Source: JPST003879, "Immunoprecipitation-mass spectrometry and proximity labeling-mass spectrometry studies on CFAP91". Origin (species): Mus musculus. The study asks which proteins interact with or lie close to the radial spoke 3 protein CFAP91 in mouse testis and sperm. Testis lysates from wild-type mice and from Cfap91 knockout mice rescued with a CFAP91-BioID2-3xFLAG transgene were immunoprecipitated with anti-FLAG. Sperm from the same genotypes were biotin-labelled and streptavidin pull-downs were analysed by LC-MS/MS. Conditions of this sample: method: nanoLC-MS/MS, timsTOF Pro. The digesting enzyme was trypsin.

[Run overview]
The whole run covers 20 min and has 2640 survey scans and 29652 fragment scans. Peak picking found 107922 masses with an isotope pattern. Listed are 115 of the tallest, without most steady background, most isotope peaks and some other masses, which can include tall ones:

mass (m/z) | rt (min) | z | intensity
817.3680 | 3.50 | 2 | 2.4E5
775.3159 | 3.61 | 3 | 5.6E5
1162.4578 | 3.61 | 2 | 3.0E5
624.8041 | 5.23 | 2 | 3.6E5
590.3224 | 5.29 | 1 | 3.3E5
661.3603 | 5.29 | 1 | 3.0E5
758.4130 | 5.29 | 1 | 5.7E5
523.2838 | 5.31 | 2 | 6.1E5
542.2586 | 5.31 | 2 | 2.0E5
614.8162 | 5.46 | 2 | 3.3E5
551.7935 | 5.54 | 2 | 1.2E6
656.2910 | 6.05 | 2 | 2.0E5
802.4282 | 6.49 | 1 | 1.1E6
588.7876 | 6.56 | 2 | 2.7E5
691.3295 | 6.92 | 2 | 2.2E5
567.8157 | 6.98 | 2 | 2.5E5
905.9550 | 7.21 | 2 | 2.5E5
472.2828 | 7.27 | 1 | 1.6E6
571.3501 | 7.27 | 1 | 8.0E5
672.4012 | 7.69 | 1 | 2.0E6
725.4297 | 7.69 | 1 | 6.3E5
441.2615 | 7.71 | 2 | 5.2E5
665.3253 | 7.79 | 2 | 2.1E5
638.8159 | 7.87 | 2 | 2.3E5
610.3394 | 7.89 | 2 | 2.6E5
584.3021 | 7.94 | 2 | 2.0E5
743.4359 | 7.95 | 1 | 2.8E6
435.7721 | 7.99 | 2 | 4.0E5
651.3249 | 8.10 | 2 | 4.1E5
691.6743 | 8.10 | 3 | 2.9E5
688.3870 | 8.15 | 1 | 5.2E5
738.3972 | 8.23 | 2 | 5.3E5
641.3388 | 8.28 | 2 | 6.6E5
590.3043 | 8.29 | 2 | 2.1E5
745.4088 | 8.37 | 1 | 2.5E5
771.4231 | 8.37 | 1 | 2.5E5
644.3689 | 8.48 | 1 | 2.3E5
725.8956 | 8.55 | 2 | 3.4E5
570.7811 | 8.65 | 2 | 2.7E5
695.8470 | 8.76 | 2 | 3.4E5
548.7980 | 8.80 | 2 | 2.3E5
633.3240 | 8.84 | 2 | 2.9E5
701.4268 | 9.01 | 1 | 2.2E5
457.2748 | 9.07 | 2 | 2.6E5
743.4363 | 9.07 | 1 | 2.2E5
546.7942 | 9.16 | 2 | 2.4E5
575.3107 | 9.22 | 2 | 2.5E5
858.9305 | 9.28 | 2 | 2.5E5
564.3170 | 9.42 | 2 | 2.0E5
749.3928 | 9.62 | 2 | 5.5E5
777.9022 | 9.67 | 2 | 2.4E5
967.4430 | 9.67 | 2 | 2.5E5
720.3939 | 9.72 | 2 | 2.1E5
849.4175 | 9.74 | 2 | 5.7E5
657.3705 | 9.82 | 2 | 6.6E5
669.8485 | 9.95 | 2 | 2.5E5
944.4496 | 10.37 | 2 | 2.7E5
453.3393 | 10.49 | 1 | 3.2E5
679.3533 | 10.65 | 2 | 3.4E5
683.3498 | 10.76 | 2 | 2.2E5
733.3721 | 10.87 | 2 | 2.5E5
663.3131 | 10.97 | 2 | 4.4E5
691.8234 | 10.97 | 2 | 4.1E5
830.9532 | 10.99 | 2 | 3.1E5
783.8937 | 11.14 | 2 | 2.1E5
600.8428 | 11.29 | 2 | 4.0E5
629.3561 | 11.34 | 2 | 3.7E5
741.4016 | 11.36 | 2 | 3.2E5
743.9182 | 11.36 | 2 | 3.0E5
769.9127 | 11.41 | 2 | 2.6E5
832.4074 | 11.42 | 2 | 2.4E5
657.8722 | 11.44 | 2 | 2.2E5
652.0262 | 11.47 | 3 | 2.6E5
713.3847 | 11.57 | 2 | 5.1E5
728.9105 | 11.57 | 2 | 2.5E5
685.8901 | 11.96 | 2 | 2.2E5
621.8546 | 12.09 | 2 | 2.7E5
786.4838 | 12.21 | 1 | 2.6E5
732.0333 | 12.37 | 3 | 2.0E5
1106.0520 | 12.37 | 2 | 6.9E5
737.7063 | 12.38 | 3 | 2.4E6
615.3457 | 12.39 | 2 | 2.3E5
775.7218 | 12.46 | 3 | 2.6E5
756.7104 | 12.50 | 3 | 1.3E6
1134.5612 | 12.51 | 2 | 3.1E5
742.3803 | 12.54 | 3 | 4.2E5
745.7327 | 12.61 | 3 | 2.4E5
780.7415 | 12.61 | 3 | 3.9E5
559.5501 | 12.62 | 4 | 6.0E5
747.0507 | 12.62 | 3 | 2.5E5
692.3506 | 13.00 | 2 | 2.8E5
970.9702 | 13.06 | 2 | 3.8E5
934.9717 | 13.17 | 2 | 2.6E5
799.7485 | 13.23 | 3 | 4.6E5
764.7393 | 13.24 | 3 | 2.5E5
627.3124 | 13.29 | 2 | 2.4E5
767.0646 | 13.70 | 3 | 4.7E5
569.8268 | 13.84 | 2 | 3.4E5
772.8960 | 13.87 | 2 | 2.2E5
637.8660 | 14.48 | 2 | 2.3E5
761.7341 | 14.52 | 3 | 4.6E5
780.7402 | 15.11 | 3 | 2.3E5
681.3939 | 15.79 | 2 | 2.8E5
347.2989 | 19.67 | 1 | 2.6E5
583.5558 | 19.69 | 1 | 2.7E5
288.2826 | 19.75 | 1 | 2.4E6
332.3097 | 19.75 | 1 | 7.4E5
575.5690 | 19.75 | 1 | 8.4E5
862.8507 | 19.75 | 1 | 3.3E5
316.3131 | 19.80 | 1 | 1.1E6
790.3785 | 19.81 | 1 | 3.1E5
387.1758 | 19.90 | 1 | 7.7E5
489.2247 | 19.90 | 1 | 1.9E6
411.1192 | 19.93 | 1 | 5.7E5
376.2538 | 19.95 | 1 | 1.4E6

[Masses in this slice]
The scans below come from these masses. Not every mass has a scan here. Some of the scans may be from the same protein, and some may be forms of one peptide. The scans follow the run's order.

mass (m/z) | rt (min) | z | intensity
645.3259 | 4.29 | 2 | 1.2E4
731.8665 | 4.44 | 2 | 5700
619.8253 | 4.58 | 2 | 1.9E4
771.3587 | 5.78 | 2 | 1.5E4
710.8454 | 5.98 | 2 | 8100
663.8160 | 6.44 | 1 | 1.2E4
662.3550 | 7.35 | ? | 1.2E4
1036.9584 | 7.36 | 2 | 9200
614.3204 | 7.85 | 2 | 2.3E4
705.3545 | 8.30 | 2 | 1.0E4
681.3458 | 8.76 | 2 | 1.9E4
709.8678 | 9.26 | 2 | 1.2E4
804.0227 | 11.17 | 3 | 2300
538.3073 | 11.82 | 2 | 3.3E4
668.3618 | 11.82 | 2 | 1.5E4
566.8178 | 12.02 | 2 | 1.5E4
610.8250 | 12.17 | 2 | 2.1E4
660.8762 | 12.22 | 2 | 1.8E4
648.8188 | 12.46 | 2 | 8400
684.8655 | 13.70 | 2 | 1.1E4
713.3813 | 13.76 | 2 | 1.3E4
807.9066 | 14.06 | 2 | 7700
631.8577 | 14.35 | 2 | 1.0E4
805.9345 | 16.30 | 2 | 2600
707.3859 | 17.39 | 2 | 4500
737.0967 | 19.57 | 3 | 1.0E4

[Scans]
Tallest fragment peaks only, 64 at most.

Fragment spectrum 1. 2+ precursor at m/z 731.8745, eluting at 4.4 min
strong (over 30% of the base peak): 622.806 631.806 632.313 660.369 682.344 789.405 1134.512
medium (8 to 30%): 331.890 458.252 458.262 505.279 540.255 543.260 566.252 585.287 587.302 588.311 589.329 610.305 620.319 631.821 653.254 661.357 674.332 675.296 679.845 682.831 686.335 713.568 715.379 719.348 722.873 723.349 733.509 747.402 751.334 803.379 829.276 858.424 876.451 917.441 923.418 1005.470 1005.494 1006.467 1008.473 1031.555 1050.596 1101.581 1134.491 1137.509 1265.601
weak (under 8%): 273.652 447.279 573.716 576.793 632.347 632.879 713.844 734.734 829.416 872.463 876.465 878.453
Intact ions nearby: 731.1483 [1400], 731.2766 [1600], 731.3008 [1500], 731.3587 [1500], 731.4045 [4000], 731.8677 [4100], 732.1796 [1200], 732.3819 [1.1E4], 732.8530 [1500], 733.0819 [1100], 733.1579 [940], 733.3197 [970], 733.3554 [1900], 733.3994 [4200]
Ion assignments: 458.26 b4; 587.30 b5; 622.81 y11-H2O++; 631.82 y11++; 660.37 y6; 674.33 b6; 682.34 y12++; 722.87 precursor-H2O++; 723.35 precursor-NH3++; 789.41 y7; 803.38 b7; 858.42 y8-H2O; 876.45 y8; 1005.49 y9; 1134.51 y10
Suggested sequence: VTKEESEGVDTLR
Posterior probability: 99%

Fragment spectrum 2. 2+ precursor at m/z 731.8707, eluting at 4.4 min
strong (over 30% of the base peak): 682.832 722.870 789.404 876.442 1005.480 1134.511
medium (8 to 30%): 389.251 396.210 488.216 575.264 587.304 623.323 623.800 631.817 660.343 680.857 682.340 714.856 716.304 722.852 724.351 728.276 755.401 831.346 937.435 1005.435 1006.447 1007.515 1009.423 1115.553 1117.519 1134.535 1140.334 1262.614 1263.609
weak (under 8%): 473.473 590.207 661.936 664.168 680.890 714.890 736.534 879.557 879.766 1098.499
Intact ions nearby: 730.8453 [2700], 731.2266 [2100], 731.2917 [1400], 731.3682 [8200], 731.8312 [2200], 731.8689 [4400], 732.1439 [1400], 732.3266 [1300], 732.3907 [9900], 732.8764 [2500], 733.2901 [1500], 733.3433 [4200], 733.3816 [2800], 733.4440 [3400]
The same precursor as scan 1 and at about the same time. Shared peaks include that scan's b5, y7, y8, y9, y10, y11++ and y12++.
Ion assignments: 389.25 y3; 587.30 b5; 631.82 y11++; 682.34 y12++; 722.87 precursor-H2O++; 789.40 y7; 876.44 y8; 1005.48 y9; 1117.52 y10-NH3; 1134.54 y10; 1262.61 y11; 1263.61 y11 M+1
Suggested sequence: VTKEESEGVDTLR
Posterior probability: 99%

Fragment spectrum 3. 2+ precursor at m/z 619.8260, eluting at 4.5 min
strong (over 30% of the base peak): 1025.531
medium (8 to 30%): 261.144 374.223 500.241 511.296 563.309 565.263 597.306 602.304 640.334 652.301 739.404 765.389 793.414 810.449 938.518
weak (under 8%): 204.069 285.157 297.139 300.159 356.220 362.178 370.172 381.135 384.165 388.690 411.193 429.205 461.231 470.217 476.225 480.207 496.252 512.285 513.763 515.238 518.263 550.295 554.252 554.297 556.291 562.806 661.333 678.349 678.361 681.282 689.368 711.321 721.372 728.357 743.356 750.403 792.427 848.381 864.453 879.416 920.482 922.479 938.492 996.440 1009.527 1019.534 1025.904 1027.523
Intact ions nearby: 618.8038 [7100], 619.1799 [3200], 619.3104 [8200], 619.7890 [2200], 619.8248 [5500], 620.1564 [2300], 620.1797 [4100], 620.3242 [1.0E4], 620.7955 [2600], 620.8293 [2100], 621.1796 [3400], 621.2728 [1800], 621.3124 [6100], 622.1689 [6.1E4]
Ion assignments: 411.19 b4-H2O; 429.21 b4; 461.23 y8-NH3++; 500.24 b5; 511.30 y4; 554.30 y10-NH3++; 562.81 y10++; 640.33 y5; 711.32 b7-NH3; 728.36 b7; 739.40 y6; 792.43 y7-H2O; 793.41 y7-NH3; 810.45 y7; 848.38 b8-NH3; 920.48 y8-H2O; 938.52 y8; 1025.53 y9
Suggested sequence: (cam)-GVSQAVEHINK
Posterior probability: 90%

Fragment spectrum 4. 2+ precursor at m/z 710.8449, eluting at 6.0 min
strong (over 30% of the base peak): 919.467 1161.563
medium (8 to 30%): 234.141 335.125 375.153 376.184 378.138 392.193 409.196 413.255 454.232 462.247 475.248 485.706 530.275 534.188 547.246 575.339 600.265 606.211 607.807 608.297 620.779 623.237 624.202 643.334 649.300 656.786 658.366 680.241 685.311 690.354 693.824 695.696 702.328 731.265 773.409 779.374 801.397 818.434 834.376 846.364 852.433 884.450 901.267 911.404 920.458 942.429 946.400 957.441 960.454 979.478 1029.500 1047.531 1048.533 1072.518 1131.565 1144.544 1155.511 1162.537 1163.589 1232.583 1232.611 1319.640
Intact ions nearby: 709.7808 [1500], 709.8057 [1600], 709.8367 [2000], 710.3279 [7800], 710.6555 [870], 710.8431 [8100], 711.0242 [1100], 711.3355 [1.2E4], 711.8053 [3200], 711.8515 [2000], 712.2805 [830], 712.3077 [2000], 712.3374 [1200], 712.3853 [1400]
Ion assignments: 234.14 y2; 462.25 y4; 575.34 y5; 607.81 y11-H2O++; 608.30 y11-NH3++; 690.35 y6; 702.33 precursor-NH3++; 801.40 y7-NH3; 818.43 y7; 846.36 b8; 919.47 y8; 942.43 b9-NH3; 1047.53 y9; 1072.52 b10; 1144.54 y10-NH3; 1161.56 y10; 1232.61 y11; 1319.64 y12
Suggested sequence: TSANQTQDLIDSK
Posterior probability: 99%

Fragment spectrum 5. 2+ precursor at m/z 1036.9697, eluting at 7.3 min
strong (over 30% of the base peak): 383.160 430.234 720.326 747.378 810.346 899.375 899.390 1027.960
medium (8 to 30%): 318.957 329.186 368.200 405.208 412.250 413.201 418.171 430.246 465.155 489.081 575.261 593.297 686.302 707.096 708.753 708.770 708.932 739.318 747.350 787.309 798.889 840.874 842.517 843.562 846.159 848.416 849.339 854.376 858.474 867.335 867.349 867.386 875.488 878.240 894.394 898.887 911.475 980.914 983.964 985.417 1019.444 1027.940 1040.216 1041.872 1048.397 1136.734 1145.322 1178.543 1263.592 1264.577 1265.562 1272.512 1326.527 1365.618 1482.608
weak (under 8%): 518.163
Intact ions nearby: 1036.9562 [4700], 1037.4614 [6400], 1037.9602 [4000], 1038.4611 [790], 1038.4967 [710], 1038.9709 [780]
Ion assignments: 329.19 y3; 405.21 b3; 430.25 y4; 593.30 y5; 747.38 y7; 810.35 b7; 848.42 y8; 849.34 b8-H2O; 867.35 b8; 898.89 y17++; 1027.96 precursor-H2O++; 1263.59 y12; 1326.53 b12
Suggested sequence: LYQSGC(cam)TGPTC(cam)TPGYTPGR
Posterior probability: 90%

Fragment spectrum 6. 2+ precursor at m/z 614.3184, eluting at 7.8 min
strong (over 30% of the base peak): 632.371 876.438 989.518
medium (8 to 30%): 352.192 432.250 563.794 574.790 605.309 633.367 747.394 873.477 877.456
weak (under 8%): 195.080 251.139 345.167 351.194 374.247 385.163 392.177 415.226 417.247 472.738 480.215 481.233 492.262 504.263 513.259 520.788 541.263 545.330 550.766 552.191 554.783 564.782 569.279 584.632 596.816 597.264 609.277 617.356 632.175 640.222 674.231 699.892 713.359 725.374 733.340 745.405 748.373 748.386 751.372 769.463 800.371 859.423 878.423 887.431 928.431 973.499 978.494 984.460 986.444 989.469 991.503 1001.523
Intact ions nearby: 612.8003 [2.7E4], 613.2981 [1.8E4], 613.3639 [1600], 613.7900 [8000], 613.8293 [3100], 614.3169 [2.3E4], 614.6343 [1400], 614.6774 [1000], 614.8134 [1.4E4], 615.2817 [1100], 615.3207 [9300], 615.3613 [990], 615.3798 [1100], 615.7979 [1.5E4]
Ion assignments: 352.19 b3; 415.23 y4-NH3; 432.25 y4; 481.23 b4; 545.33 y5; 554.78 y10-H2O++; 563.79 y10++; 605.31 precursor-H2O++; 632.37 y6; 747.39 y7; 859.42 y8-NH3; 876.44 y8; 978.49 b9-H2O; 989.52 y9
Suggested sequence: THLEDSLSLGR
Posterior probability: 99%

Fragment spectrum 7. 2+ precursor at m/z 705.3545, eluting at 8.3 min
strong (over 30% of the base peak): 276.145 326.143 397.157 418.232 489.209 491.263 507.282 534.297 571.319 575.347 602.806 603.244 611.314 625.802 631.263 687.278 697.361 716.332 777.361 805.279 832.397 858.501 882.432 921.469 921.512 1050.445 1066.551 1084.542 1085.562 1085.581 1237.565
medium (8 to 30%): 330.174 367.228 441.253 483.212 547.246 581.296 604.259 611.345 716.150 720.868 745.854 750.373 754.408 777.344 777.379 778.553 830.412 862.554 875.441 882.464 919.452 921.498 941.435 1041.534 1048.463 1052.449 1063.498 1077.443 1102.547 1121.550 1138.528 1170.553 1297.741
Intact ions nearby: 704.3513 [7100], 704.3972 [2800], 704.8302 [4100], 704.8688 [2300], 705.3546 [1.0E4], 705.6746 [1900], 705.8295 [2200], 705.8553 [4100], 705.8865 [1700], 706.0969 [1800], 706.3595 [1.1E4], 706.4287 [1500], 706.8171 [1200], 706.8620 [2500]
Ion assignments: 326.14 b3; 418.23 y4; 489.21 b4; 581.30 y5; 602.81 y10-NH3++; 603.24 b5; 611.31 y10++; 716.33 b6; 921.50 y8; 1066.55 y9-H2O
Suggested sequence: TSHYNILYAAEK
Posterior probability: 99%

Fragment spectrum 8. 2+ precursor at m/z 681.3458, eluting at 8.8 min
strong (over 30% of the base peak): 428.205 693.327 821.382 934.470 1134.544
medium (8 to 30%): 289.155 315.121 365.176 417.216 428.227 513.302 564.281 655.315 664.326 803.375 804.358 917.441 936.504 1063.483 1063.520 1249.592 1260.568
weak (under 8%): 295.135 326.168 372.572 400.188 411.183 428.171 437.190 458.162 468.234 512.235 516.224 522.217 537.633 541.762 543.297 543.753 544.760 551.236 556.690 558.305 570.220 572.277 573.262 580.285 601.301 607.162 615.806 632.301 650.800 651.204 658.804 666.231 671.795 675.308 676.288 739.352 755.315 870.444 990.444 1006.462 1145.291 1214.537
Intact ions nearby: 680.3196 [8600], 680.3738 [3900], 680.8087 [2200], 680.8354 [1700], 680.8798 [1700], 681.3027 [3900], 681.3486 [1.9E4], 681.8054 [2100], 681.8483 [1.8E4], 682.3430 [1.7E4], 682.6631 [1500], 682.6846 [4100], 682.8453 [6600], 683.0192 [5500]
Ion assignments: 289.16 y2; 400.19 y3-NH3; 411.18 b4-NH3; 417.22 y3; 428.21 b4; 564.28 y4; 675.31 y5-H2O; 676.29 y5-NH3; 693.33 y5; 803.38 y6-H2O; 804.36 y6-NH3; 821.38 y6; 917.44 y7-NH3; 934.47 y7; 1063.52 y8; 1134.54 y9
Suggested sequence: INAELQEFQNR
Posterior probability: 99%

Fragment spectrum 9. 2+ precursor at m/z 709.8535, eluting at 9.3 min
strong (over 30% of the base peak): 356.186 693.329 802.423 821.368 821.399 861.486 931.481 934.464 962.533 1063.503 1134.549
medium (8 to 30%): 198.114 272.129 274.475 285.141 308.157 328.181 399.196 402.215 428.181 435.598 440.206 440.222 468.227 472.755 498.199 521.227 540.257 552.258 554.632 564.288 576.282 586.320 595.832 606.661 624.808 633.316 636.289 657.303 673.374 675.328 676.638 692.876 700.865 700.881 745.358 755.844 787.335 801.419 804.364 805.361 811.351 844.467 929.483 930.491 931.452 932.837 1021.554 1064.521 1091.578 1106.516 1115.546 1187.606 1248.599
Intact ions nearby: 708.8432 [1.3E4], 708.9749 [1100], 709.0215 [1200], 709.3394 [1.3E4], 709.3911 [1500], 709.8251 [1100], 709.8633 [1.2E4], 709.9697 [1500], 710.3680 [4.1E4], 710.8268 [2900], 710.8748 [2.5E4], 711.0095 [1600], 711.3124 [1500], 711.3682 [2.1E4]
Compared with scan 8, the neutral mass is about 57.02 Da heavier. Recurring here: that scan's y4, y5, y6, y7, y8 and y9.
Ion assignments: 564.29 y4; 624.81 y10++; 675.33 y5-H2O; 693.33 y5; 804.36 y6-NH3; 821.40 y6; 934.46 y7; 1063.50 y8; 1134.55 y9; 1248.60 y10
Suggested sequence: (cam)-INAELQEFQNR
Posterior probability: 90%

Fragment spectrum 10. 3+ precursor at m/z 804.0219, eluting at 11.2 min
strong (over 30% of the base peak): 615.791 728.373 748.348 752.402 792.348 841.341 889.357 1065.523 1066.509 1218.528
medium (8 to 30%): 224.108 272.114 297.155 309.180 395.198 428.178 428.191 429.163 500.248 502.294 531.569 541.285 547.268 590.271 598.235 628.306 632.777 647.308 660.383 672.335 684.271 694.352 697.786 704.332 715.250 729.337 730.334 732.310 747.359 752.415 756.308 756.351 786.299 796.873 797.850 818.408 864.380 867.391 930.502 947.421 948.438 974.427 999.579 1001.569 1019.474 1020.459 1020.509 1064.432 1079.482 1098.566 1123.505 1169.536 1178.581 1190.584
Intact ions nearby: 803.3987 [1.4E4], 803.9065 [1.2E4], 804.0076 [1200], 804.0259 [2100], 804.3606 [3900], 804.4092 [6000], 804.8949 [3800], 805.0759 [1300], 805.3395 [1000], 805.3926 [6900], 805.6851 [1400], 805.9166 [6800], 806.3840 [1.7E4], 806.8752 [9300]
Ion assignments: 547.27 y5; 729.34 y7-H2O; 730.33 y7-NH3; 732.31 b14++; 747.36 y7; 792.35 b7; 947.42 y9; 974.43 y19++; 1079.48 y21-H2O++; 1218.53 y12
Suggested sequence: HPEVEAEAEAEAEAEAEAEAEAK
Posterior probability: 90%

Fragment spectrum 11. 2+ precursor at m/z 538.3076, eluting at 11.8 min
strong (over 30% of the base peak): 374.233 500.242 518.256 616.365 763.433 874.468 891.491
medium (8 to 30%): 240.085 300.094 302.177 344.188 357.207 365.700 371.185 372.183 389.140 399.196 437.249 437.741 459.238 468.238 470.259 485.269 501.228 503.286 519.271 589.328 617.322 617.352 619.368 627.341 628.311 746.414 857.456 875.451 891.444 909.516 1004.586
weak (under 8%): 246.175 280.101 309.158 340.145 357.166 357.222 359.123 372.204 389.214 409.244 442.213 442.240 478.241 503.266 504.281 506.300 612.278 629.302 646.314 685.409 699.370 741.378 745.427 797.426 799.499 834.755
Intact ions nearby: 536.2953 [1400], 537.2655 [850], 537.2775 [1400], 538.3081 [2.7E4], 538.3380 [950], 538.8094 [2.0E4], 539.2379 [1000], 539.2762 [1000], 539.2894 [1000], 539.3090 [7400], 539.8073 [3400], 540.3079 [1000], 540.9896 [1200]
Ion assignments: 357.21 y3-NH3; 374.23 y3; 389.21 internal-LQF; 437.25 y7-H2O++; 437.74 y7-NH3++; 442.24 b4-H2O; 470.26 internal-LEQV; 485.27 y4-H2O; 503.29 y4; 518.26 internal-QFLE; 616.37 y5; 745.43 y6-H2O; 746.41 y6-NH3; 763.43 y6; 874.47 y7-NH3; 891.49 y7; 1004.59 y8
Suggested sequence: ALQFLEQVK
Posterior probability: 99%

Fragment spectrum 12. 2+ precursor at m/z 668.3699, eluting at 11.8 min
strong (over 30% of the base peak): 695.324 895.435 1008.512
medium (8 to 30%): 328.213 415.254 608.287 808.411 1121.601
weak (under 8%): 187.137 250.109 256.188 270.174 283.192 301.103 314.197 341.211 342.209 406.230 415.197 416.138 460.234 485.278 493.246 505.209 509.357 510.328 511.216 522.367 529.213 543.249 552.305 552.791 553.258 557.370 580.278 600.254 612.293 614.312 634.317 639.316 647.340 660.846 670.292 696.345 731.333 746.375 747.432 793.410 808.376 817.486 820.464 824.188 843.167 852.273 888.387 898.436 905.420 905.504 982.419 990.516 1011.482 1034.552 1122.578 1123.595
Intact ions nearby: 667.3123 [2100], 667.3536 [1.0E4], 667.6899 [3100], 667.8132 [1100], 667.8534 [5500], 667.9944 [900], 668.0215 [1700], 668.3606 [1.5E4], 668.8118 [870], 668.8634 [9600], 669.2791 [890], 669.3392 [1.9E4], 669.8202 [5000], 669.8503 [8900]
Ion assignments: 406.23 y4; 510.33 b5-H2O; 552.31 y11-H2O++; 552.79 y11-NH3++; 608.29 y6; 695.32 y7; 808.41 y8; 895.44 y9; 990.52 y10-H2O; 1008.51 y10; 1121.60 y11
Suggested sequence: TLLISLSDSGTTK
Posterior probability: 99%

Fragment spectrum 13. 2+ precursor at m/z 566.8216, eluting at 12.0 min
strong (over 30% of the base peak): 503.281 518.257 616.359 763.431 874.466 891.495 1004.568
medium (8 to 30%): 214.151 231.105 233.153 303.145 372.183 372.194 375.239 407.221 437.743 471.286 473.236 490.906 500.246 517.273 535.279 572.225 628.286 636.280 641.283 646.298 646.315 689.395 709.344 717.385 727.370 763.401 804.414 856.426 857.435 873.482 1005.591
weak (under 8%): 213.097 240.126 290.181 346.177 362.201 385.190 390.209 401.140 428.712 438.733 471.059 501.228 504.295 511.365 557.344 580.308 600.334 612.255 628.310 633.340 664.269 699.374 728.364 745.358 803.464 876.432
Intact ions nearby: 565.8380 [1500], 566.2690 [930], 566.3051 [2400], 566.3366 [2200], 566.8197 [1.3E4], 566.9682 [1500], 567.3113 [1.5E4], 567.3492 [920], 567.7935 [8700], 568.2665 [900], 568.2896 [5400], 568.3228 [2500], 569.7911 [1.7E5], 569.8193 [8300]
Against scan 11, the neutral mass is about 57.03 Da heavier. Shared peaks include that scan's y4, y5, y6, y7 and y8.
Ion assignments: 214.15 a2; 437.74 y7-NH3++; 500.25 b4-NH3; 503.28 y4; 517.27 b4; 518.26 internal-QFLE; 616.36 y5; 763.43 y6; 873.48 y7-H2O; 874.47 y7-NH3; 891.50 y7; 1004.57 y8
Suggested sequence: (cam)-ALQFLEQVK
Posterior probability: 80%
Next best: anything else 20%

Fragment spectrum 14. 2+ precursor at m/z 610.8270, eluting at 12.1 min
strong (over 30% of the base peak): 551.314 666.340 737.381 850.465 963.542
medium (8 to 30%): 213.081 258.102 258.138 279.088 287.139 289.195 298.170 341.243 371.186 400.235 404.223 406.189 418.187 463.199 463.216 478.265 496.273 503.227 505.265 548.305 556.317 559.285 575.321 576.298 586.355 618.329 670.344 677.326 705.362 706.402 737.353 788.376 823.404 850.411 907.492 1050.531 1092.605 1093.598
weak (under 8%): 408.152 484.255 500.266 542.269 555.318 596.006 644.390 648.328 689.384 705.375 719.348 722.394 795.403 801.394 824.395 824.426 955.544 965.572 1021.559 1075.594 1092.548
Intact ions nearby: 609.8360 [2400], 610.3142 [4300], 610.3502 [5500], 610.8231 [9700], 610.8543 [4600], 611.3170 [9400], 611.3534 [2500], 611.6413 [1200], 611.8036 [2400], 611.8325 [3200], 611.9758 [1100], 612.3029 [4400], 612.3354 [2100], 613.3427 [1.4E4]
Ion assignments: 371.19 b3; 463.22 internal-LADY; 551.31 y4; 555.32 b5; 648.33 y5-H2O; 666.34 y5; 670.34 b6; 737.38 y6; 850.47 y7; 963.54 y8; 1092.61 y9
Suggested sequence: (cam)-AELLADYLQK
Posterior probability: 65%
Next best: AE(cam)LLADYLQK 5%; anything else 30%
Too few site-determining ions to place the modification firmly.

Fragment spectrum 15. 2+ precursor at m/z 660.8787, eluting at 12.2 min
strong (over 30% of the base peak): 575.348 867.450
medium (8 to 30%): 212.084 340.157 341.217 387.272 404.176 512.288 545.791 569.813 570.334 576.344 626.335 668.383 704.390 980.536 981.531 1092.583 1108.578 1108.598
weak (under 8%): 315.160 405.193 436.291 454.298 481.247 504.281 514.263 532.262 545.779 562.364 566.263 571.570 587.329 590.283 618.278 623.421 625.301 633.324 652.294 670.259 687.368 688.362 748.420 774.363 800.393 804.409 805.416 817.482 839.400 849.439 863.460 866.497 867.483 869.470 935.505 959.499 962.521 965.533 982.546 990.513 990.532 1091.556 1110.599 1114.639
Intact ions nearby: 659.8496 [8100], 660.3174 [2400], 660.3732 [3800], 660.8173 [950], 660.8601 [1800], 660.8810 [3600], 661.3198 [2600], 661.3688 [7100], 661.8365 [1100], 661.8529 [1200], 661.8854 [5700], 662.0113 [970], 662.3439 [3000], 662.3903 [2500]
Ion assignments: 341.22 b3; 387.27 y3; 436.29 b4-H2O; 454.30 b4; 504.28 internal-VQLY; 545.79 y9-H2O++; 575.35 y5; 687.37 y6-NH3; 704.39 y6; 849.44 y7-H2O; 867.45 y7; 962.52 y8-H2O; 980.54 y8; 1091.56 y9-NH3; 1108.60 y9
Suggested sequence: LVQLYETSLVR
Posterior probability: 99%

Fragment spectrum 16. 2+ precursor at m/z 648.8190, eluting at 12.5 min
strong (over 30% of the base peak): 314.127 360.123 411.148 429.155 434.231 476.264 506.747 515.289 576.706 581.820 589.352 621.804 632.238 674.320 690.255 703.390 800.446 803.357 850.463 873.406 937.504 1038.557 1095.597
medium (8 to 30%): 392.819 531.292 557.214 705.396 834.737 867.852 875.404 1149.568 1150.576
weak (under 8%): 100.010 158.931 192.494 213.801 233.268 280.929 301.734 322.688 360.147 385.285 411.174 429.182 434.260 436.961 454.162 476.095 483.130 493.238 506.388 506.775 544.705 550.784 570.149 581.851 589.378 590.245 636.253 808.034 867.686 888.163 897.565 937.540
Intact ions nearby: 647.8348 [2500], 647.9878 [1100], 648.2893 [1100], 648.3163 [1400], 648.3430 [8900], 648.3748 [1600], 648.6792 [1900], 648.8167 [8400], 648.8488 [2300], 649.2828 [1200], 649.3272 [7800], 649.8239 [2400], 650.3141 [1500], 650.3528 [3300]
Ion assignments: 360.15 b3; 429.16 b4-H2O; 476.26 y4; 589.35 y5; 703.39 y6; 803.36 b7-H2O; 850.46 y7; 937.50 y8; 1038.56 y9; 1149.57 y10-H2O; 1150.58 y10-NH3
Suggested sequence: (ac)-SETSFNLISEK
Posterior probability: 99%

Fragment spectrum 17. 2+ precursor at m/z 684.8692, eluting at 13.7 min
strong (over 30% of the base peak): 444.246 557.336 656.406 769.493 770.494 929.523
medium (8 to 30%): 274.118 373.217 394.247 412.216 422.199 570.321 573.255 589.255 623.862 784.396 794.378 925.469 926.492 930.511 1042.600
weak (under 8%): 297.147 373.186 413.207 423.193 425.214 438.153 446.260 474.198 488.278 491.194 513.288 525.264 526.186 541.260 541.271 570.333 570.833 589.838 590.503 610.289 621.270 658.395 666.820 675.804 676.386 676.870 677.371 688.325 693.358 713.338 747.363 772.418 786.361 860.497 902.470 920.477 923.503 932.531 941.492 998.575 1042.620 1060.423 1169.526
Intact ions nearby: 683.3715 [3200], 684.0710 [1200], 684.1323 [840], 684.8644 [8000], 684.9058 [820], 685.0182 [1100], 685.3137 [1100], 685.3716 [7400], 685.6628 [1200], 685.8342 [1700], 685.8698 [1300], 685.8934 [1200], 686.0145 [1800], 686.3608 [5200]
Ion assignments: 373.19 internal-C(cam)LV; 373.22 y3; 422.20 b5-H2O; 513.29 y9-NH3++; 557.34 y5; 570.33 y10++; 570.83 y10++ M+1; 589.84 y11-H2O++; 656.41 y6; 713.34 b7; 769.49 y7; 794.38 b8-H2O; 925.47 b9; 929.52 y8; 1042.60 y9
Suggested sequence: GDGPIC(cam)LVLAPTR
Posterior probability: 99%

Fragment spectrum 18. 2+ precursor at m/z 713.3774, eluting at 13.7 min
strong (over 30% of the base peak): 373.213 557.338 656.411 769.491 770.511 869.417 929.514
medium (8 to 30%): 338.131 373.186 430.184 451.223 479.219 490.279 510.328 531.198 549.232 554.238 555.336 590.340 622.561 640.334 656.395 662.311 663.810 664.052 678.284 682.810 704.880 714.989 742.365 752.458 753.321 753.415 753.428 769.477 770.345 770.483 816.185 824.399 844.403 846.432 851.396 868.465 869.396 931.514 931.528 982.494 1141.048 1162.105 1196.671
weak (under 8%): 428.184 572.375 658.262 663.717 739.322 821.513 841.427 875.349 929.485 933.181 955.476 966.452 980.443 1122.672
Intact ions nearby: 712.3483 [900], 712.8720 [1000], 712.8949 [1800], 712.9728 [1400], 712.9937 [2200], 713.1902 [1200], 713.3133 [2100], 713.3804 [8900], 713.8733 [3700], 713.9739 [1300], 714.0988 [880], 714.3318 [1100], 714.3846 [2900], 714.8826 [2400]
Ion assignments: 373.19 internal-C(cam)LV; 373.21 y3; 479.22 b5-H2O; 557.34 y5; 590.34 y11-NH3++; 656.41 y6; 752.46 y7-NH3; 769.49 y7; 770.35 b7; 851.40 b8-H2O; 869.42 b8; 929.51 y8; 982.49 b9; 1196.67 y11
Suggested sequence: GD(cam)GPIC(cam)LVLAPTR
Posterior probability: 20%
Next best: (cam)-GDGPIC(cam)LVLAPTR 20%; anything else 60%
Too few site-determining ions to place the modification firmly.

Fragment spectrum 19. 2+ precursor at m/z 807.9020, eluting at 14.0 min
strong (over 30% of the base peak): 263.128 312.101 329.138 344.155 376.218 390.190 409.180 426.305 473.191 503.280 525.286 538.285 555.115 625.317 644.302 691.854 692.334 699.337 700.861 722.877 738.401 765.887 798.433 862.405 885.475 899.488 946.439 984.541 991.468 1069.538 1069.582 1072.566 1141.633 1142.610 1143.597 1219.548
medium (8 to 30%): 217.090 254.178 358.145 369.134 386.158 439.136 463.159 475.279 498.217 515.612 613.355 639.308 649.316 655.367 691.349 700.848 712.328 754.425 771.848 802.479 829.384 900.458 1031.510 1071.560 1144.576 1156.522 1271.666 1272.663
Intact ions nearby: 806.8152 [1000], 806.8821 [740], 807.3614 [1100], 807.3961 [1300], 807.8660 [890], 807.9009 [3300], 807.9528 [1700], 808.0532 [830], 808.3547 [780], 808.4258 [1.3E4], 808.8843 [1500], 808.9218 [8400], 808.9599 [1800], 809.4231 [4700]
Ion assignments: 344.16 b3; 473.19 b4; 538.29 y4; 625.32 y5; 691.35 y12-H2O++; 691.85 y12-NH3++; 712.33 b7-H2O; 738.40 y6; 885.48 y7; 984.54 y8; 1071.56 y9; 1142.61 y10; 1271.67 y11; 1272.66 y11 M+1
Suggested sequence: SQQEASVFLSLYDK
Posterior probability: 99%

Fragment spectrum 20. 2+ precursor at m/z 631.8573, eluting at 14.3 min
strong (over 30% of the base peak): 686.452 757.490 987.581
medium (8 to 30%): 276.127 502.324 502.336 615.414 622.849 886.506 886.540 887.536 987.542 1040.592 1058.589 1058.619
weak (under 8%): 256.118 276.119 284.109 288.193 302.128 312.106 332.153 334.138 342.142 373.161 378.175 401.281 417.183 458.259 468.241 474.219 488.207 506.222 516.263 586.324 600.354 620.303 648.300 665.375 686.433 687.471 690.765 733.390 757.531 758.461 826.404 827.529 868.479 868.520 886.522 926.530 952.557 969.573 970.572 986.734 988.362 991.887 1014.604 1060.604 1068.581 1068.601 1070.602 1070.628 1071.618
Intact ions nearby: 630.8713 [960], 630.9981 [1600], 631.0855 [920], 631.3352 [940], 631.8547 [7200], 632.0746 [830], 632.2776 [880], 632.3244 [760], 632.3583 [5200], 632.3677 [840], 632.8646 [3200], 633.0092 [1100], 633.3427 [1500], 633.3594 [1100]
Ion assignments: nothing assigned
Suggested sequence: unassigned

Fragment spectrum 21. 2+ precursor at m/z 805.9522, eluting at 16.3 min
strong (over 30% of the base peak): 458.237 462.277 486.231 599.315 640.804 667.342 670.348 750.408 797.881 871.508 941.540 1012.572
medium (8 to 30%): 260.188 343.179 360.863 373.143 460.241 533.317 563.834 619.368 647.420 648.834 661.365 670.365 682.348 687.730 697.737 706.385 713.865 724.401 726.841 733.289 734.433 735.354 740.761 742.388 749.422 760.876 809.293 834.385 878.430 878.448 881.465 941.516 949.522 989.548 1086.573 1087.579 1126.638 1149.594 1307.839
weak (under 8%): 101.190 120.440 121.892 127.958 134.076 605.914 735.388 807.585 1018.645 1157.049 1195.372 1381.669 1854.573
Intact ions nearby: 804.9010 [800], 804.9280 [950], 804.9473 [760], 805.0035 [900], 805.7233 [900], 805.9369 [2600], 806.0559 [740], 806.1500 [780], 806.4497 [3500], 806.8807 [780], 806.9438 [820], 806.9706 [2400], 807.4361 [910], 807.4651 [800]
Ion assignments: 373.14 b4; 458.24 a5; 486.23 b5; 533.32 y5; 599.32 b6; 667.34 b14-H2O++; 670.35 b7; 878.45 b9; 941.54 y9; 1012.57 y10; 1149.59 b12
Suggested sequence: (pyro)-QFGGILAAHSIATTLK
Posterior probability: 90%

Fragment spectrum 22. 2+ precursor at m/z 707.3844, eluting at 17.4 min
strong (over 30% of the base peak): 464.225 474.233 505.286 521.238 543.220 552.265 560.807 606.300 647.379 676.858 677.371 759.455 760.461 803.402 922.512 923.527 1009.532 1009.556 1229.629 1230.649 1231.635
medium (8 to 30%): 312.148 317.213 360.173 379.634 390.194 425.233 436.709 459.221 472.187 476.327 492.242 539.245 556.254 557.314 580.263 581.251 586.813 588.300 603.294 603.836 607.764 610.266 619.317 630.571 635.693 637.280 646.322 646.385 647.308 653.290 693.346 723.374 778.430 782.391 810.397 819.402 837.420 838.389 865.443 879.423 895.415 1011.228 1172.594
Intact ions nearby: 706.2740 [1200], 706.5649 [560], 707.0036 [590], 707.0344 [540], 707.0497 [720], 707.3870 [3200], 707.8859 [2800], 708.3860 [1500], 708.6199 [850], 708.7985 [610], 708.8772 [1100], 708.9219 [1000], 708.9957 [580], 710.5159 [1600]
Ion assignments: 317.21 y3; 474.23 b5-H2O; 492.24 b5; 505.29 y9++; 586.81 y10++; 646.39 y6; 759.46 y7; 879.42 b8-H2O; 922.51 y8; 1009.56 y9; 1172.59 y10; 1229.63 y11
Suggested sequence: ALGYSYLESLLGK
Posterior probability: 99%

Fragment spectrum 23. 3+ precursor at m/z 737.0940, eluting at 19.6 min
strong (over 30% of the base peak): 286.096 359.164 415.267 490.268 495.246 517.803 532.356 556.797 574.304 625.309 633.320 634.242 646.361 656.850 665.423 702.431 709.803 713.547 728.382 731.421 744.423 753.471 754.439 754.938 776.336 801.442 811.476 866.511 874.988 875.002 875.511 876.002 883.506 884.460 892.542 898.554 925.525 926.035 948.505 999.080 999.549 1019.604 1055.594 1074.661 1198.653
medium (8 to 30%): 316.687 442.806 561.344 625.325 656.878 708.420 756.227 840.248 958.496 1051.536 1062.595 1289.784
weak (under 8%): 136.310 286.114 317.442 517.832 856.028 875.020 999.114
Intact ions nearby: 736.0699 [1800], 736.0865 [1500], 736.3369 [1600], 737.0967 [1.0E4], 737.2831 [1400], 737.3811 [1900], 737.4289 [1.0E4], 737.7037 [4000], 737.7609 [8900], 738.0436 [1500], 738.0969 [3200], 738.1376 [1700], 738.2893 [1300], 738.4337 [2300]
Ion assignments: 702.43 b6; 731.42 precursor-NH3+++; 754.44 y14++; 754.94 y14++ M+1; 801.44 y8; 875.00 y16++; 875.51 y16++ M+1; 898.55 b8; 925.53 y17++; 948.51 y9; 999.08 y18++; 1055.59 y19++; 1198.65 y11
Suggested sequence: VLFTQLPVLHIFAINSTAPK
Posterior probability: 90%

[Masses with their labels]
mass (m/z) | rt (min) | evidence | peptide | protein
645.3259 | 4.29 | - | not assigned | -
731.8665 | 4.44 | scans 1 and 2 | VTKEESEGVDTLR | Dnah8
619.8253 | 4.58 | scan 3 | (cam)-GVSQAVEHINK | Eno1
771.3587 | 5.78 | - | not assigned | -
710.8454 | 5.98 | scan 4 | TSANQTQDLIDSK | Dnah1
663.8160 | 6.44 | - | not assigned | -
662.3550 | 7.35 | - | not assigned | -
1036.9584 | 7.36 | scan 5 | LYQSGC(cam)TGPTC(cam)TPGYTPGR | Hspa1l
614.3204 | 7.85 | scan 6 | THLEDSLSLGR | Dnah8
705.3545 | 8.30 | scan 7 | TSHYNILYAAEK | Otub2
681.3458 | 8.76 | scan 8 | INAELQEFQNR | Dnah8
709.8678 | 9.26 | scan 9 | (cam)-INAELQEFQNR | Dnah8
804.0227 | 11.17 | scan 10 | HPEVEAEAEAEAEAEAEAEAEAK | Hdgfl1
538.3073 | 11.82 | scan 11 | ALQFLEQVK | Cct6a
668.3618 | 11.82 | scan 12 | TLLISLSDSGTTK | Dnah8
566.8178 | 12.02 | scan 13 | (cam)-ALQFLEQVK (uncertain) | Cct6a, if the peptide is right
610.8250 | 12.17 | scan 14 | (cam)-AELLADYLQK (uncertain) | Mdh1b, if the peptide is right
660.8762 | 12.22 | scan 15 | LVQLYETSLVR | Dnah8
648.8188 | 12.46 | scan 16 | (ac)-SETSFNLISEK | Otub2
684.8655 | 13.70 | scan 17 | GDGPIC(cam)LVLAPTR | Ddx5 (or a close relative)
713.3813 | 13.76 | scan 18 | GD(cam)GPIC(cam)LVLAPTR (only a guess) | Ddx5 (or a close relative), if the peptide is right
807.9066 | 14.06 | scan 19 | SQQEASVFLSLYDK | Dnah8
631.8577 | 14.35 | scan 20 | not assigned | -
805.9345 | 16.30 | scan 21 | (pyro)-QFGGILAAHSIATTLK | Mdh1b
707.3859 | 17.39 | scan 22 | ALGYSYLESLLGK | Otub2
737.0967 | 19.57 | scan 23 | VLFTQLPVLHIFAINSTAPK | Dnah8

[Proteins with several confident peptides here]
- Scans 1, 2, 6, 8, 9, 12, 15, 19 and 23: 7 peptides of Dynein axonemal heavy chain 8 (Dnah8, Q91XQ0). These scans cover residues 972-984, 1398-1410, 1549-1559, 2352-2362, 2524-2537, 3741-3751 and 4665-4684 of its 4731 residues.
- Scans 7, 16 and 22: 3 peptides of Ubiquitin thioesterase OTUB2 (Otub2, Q9CQX0). These scans cover residues 2-12, 55-67 and 222-233 of its 234 residues.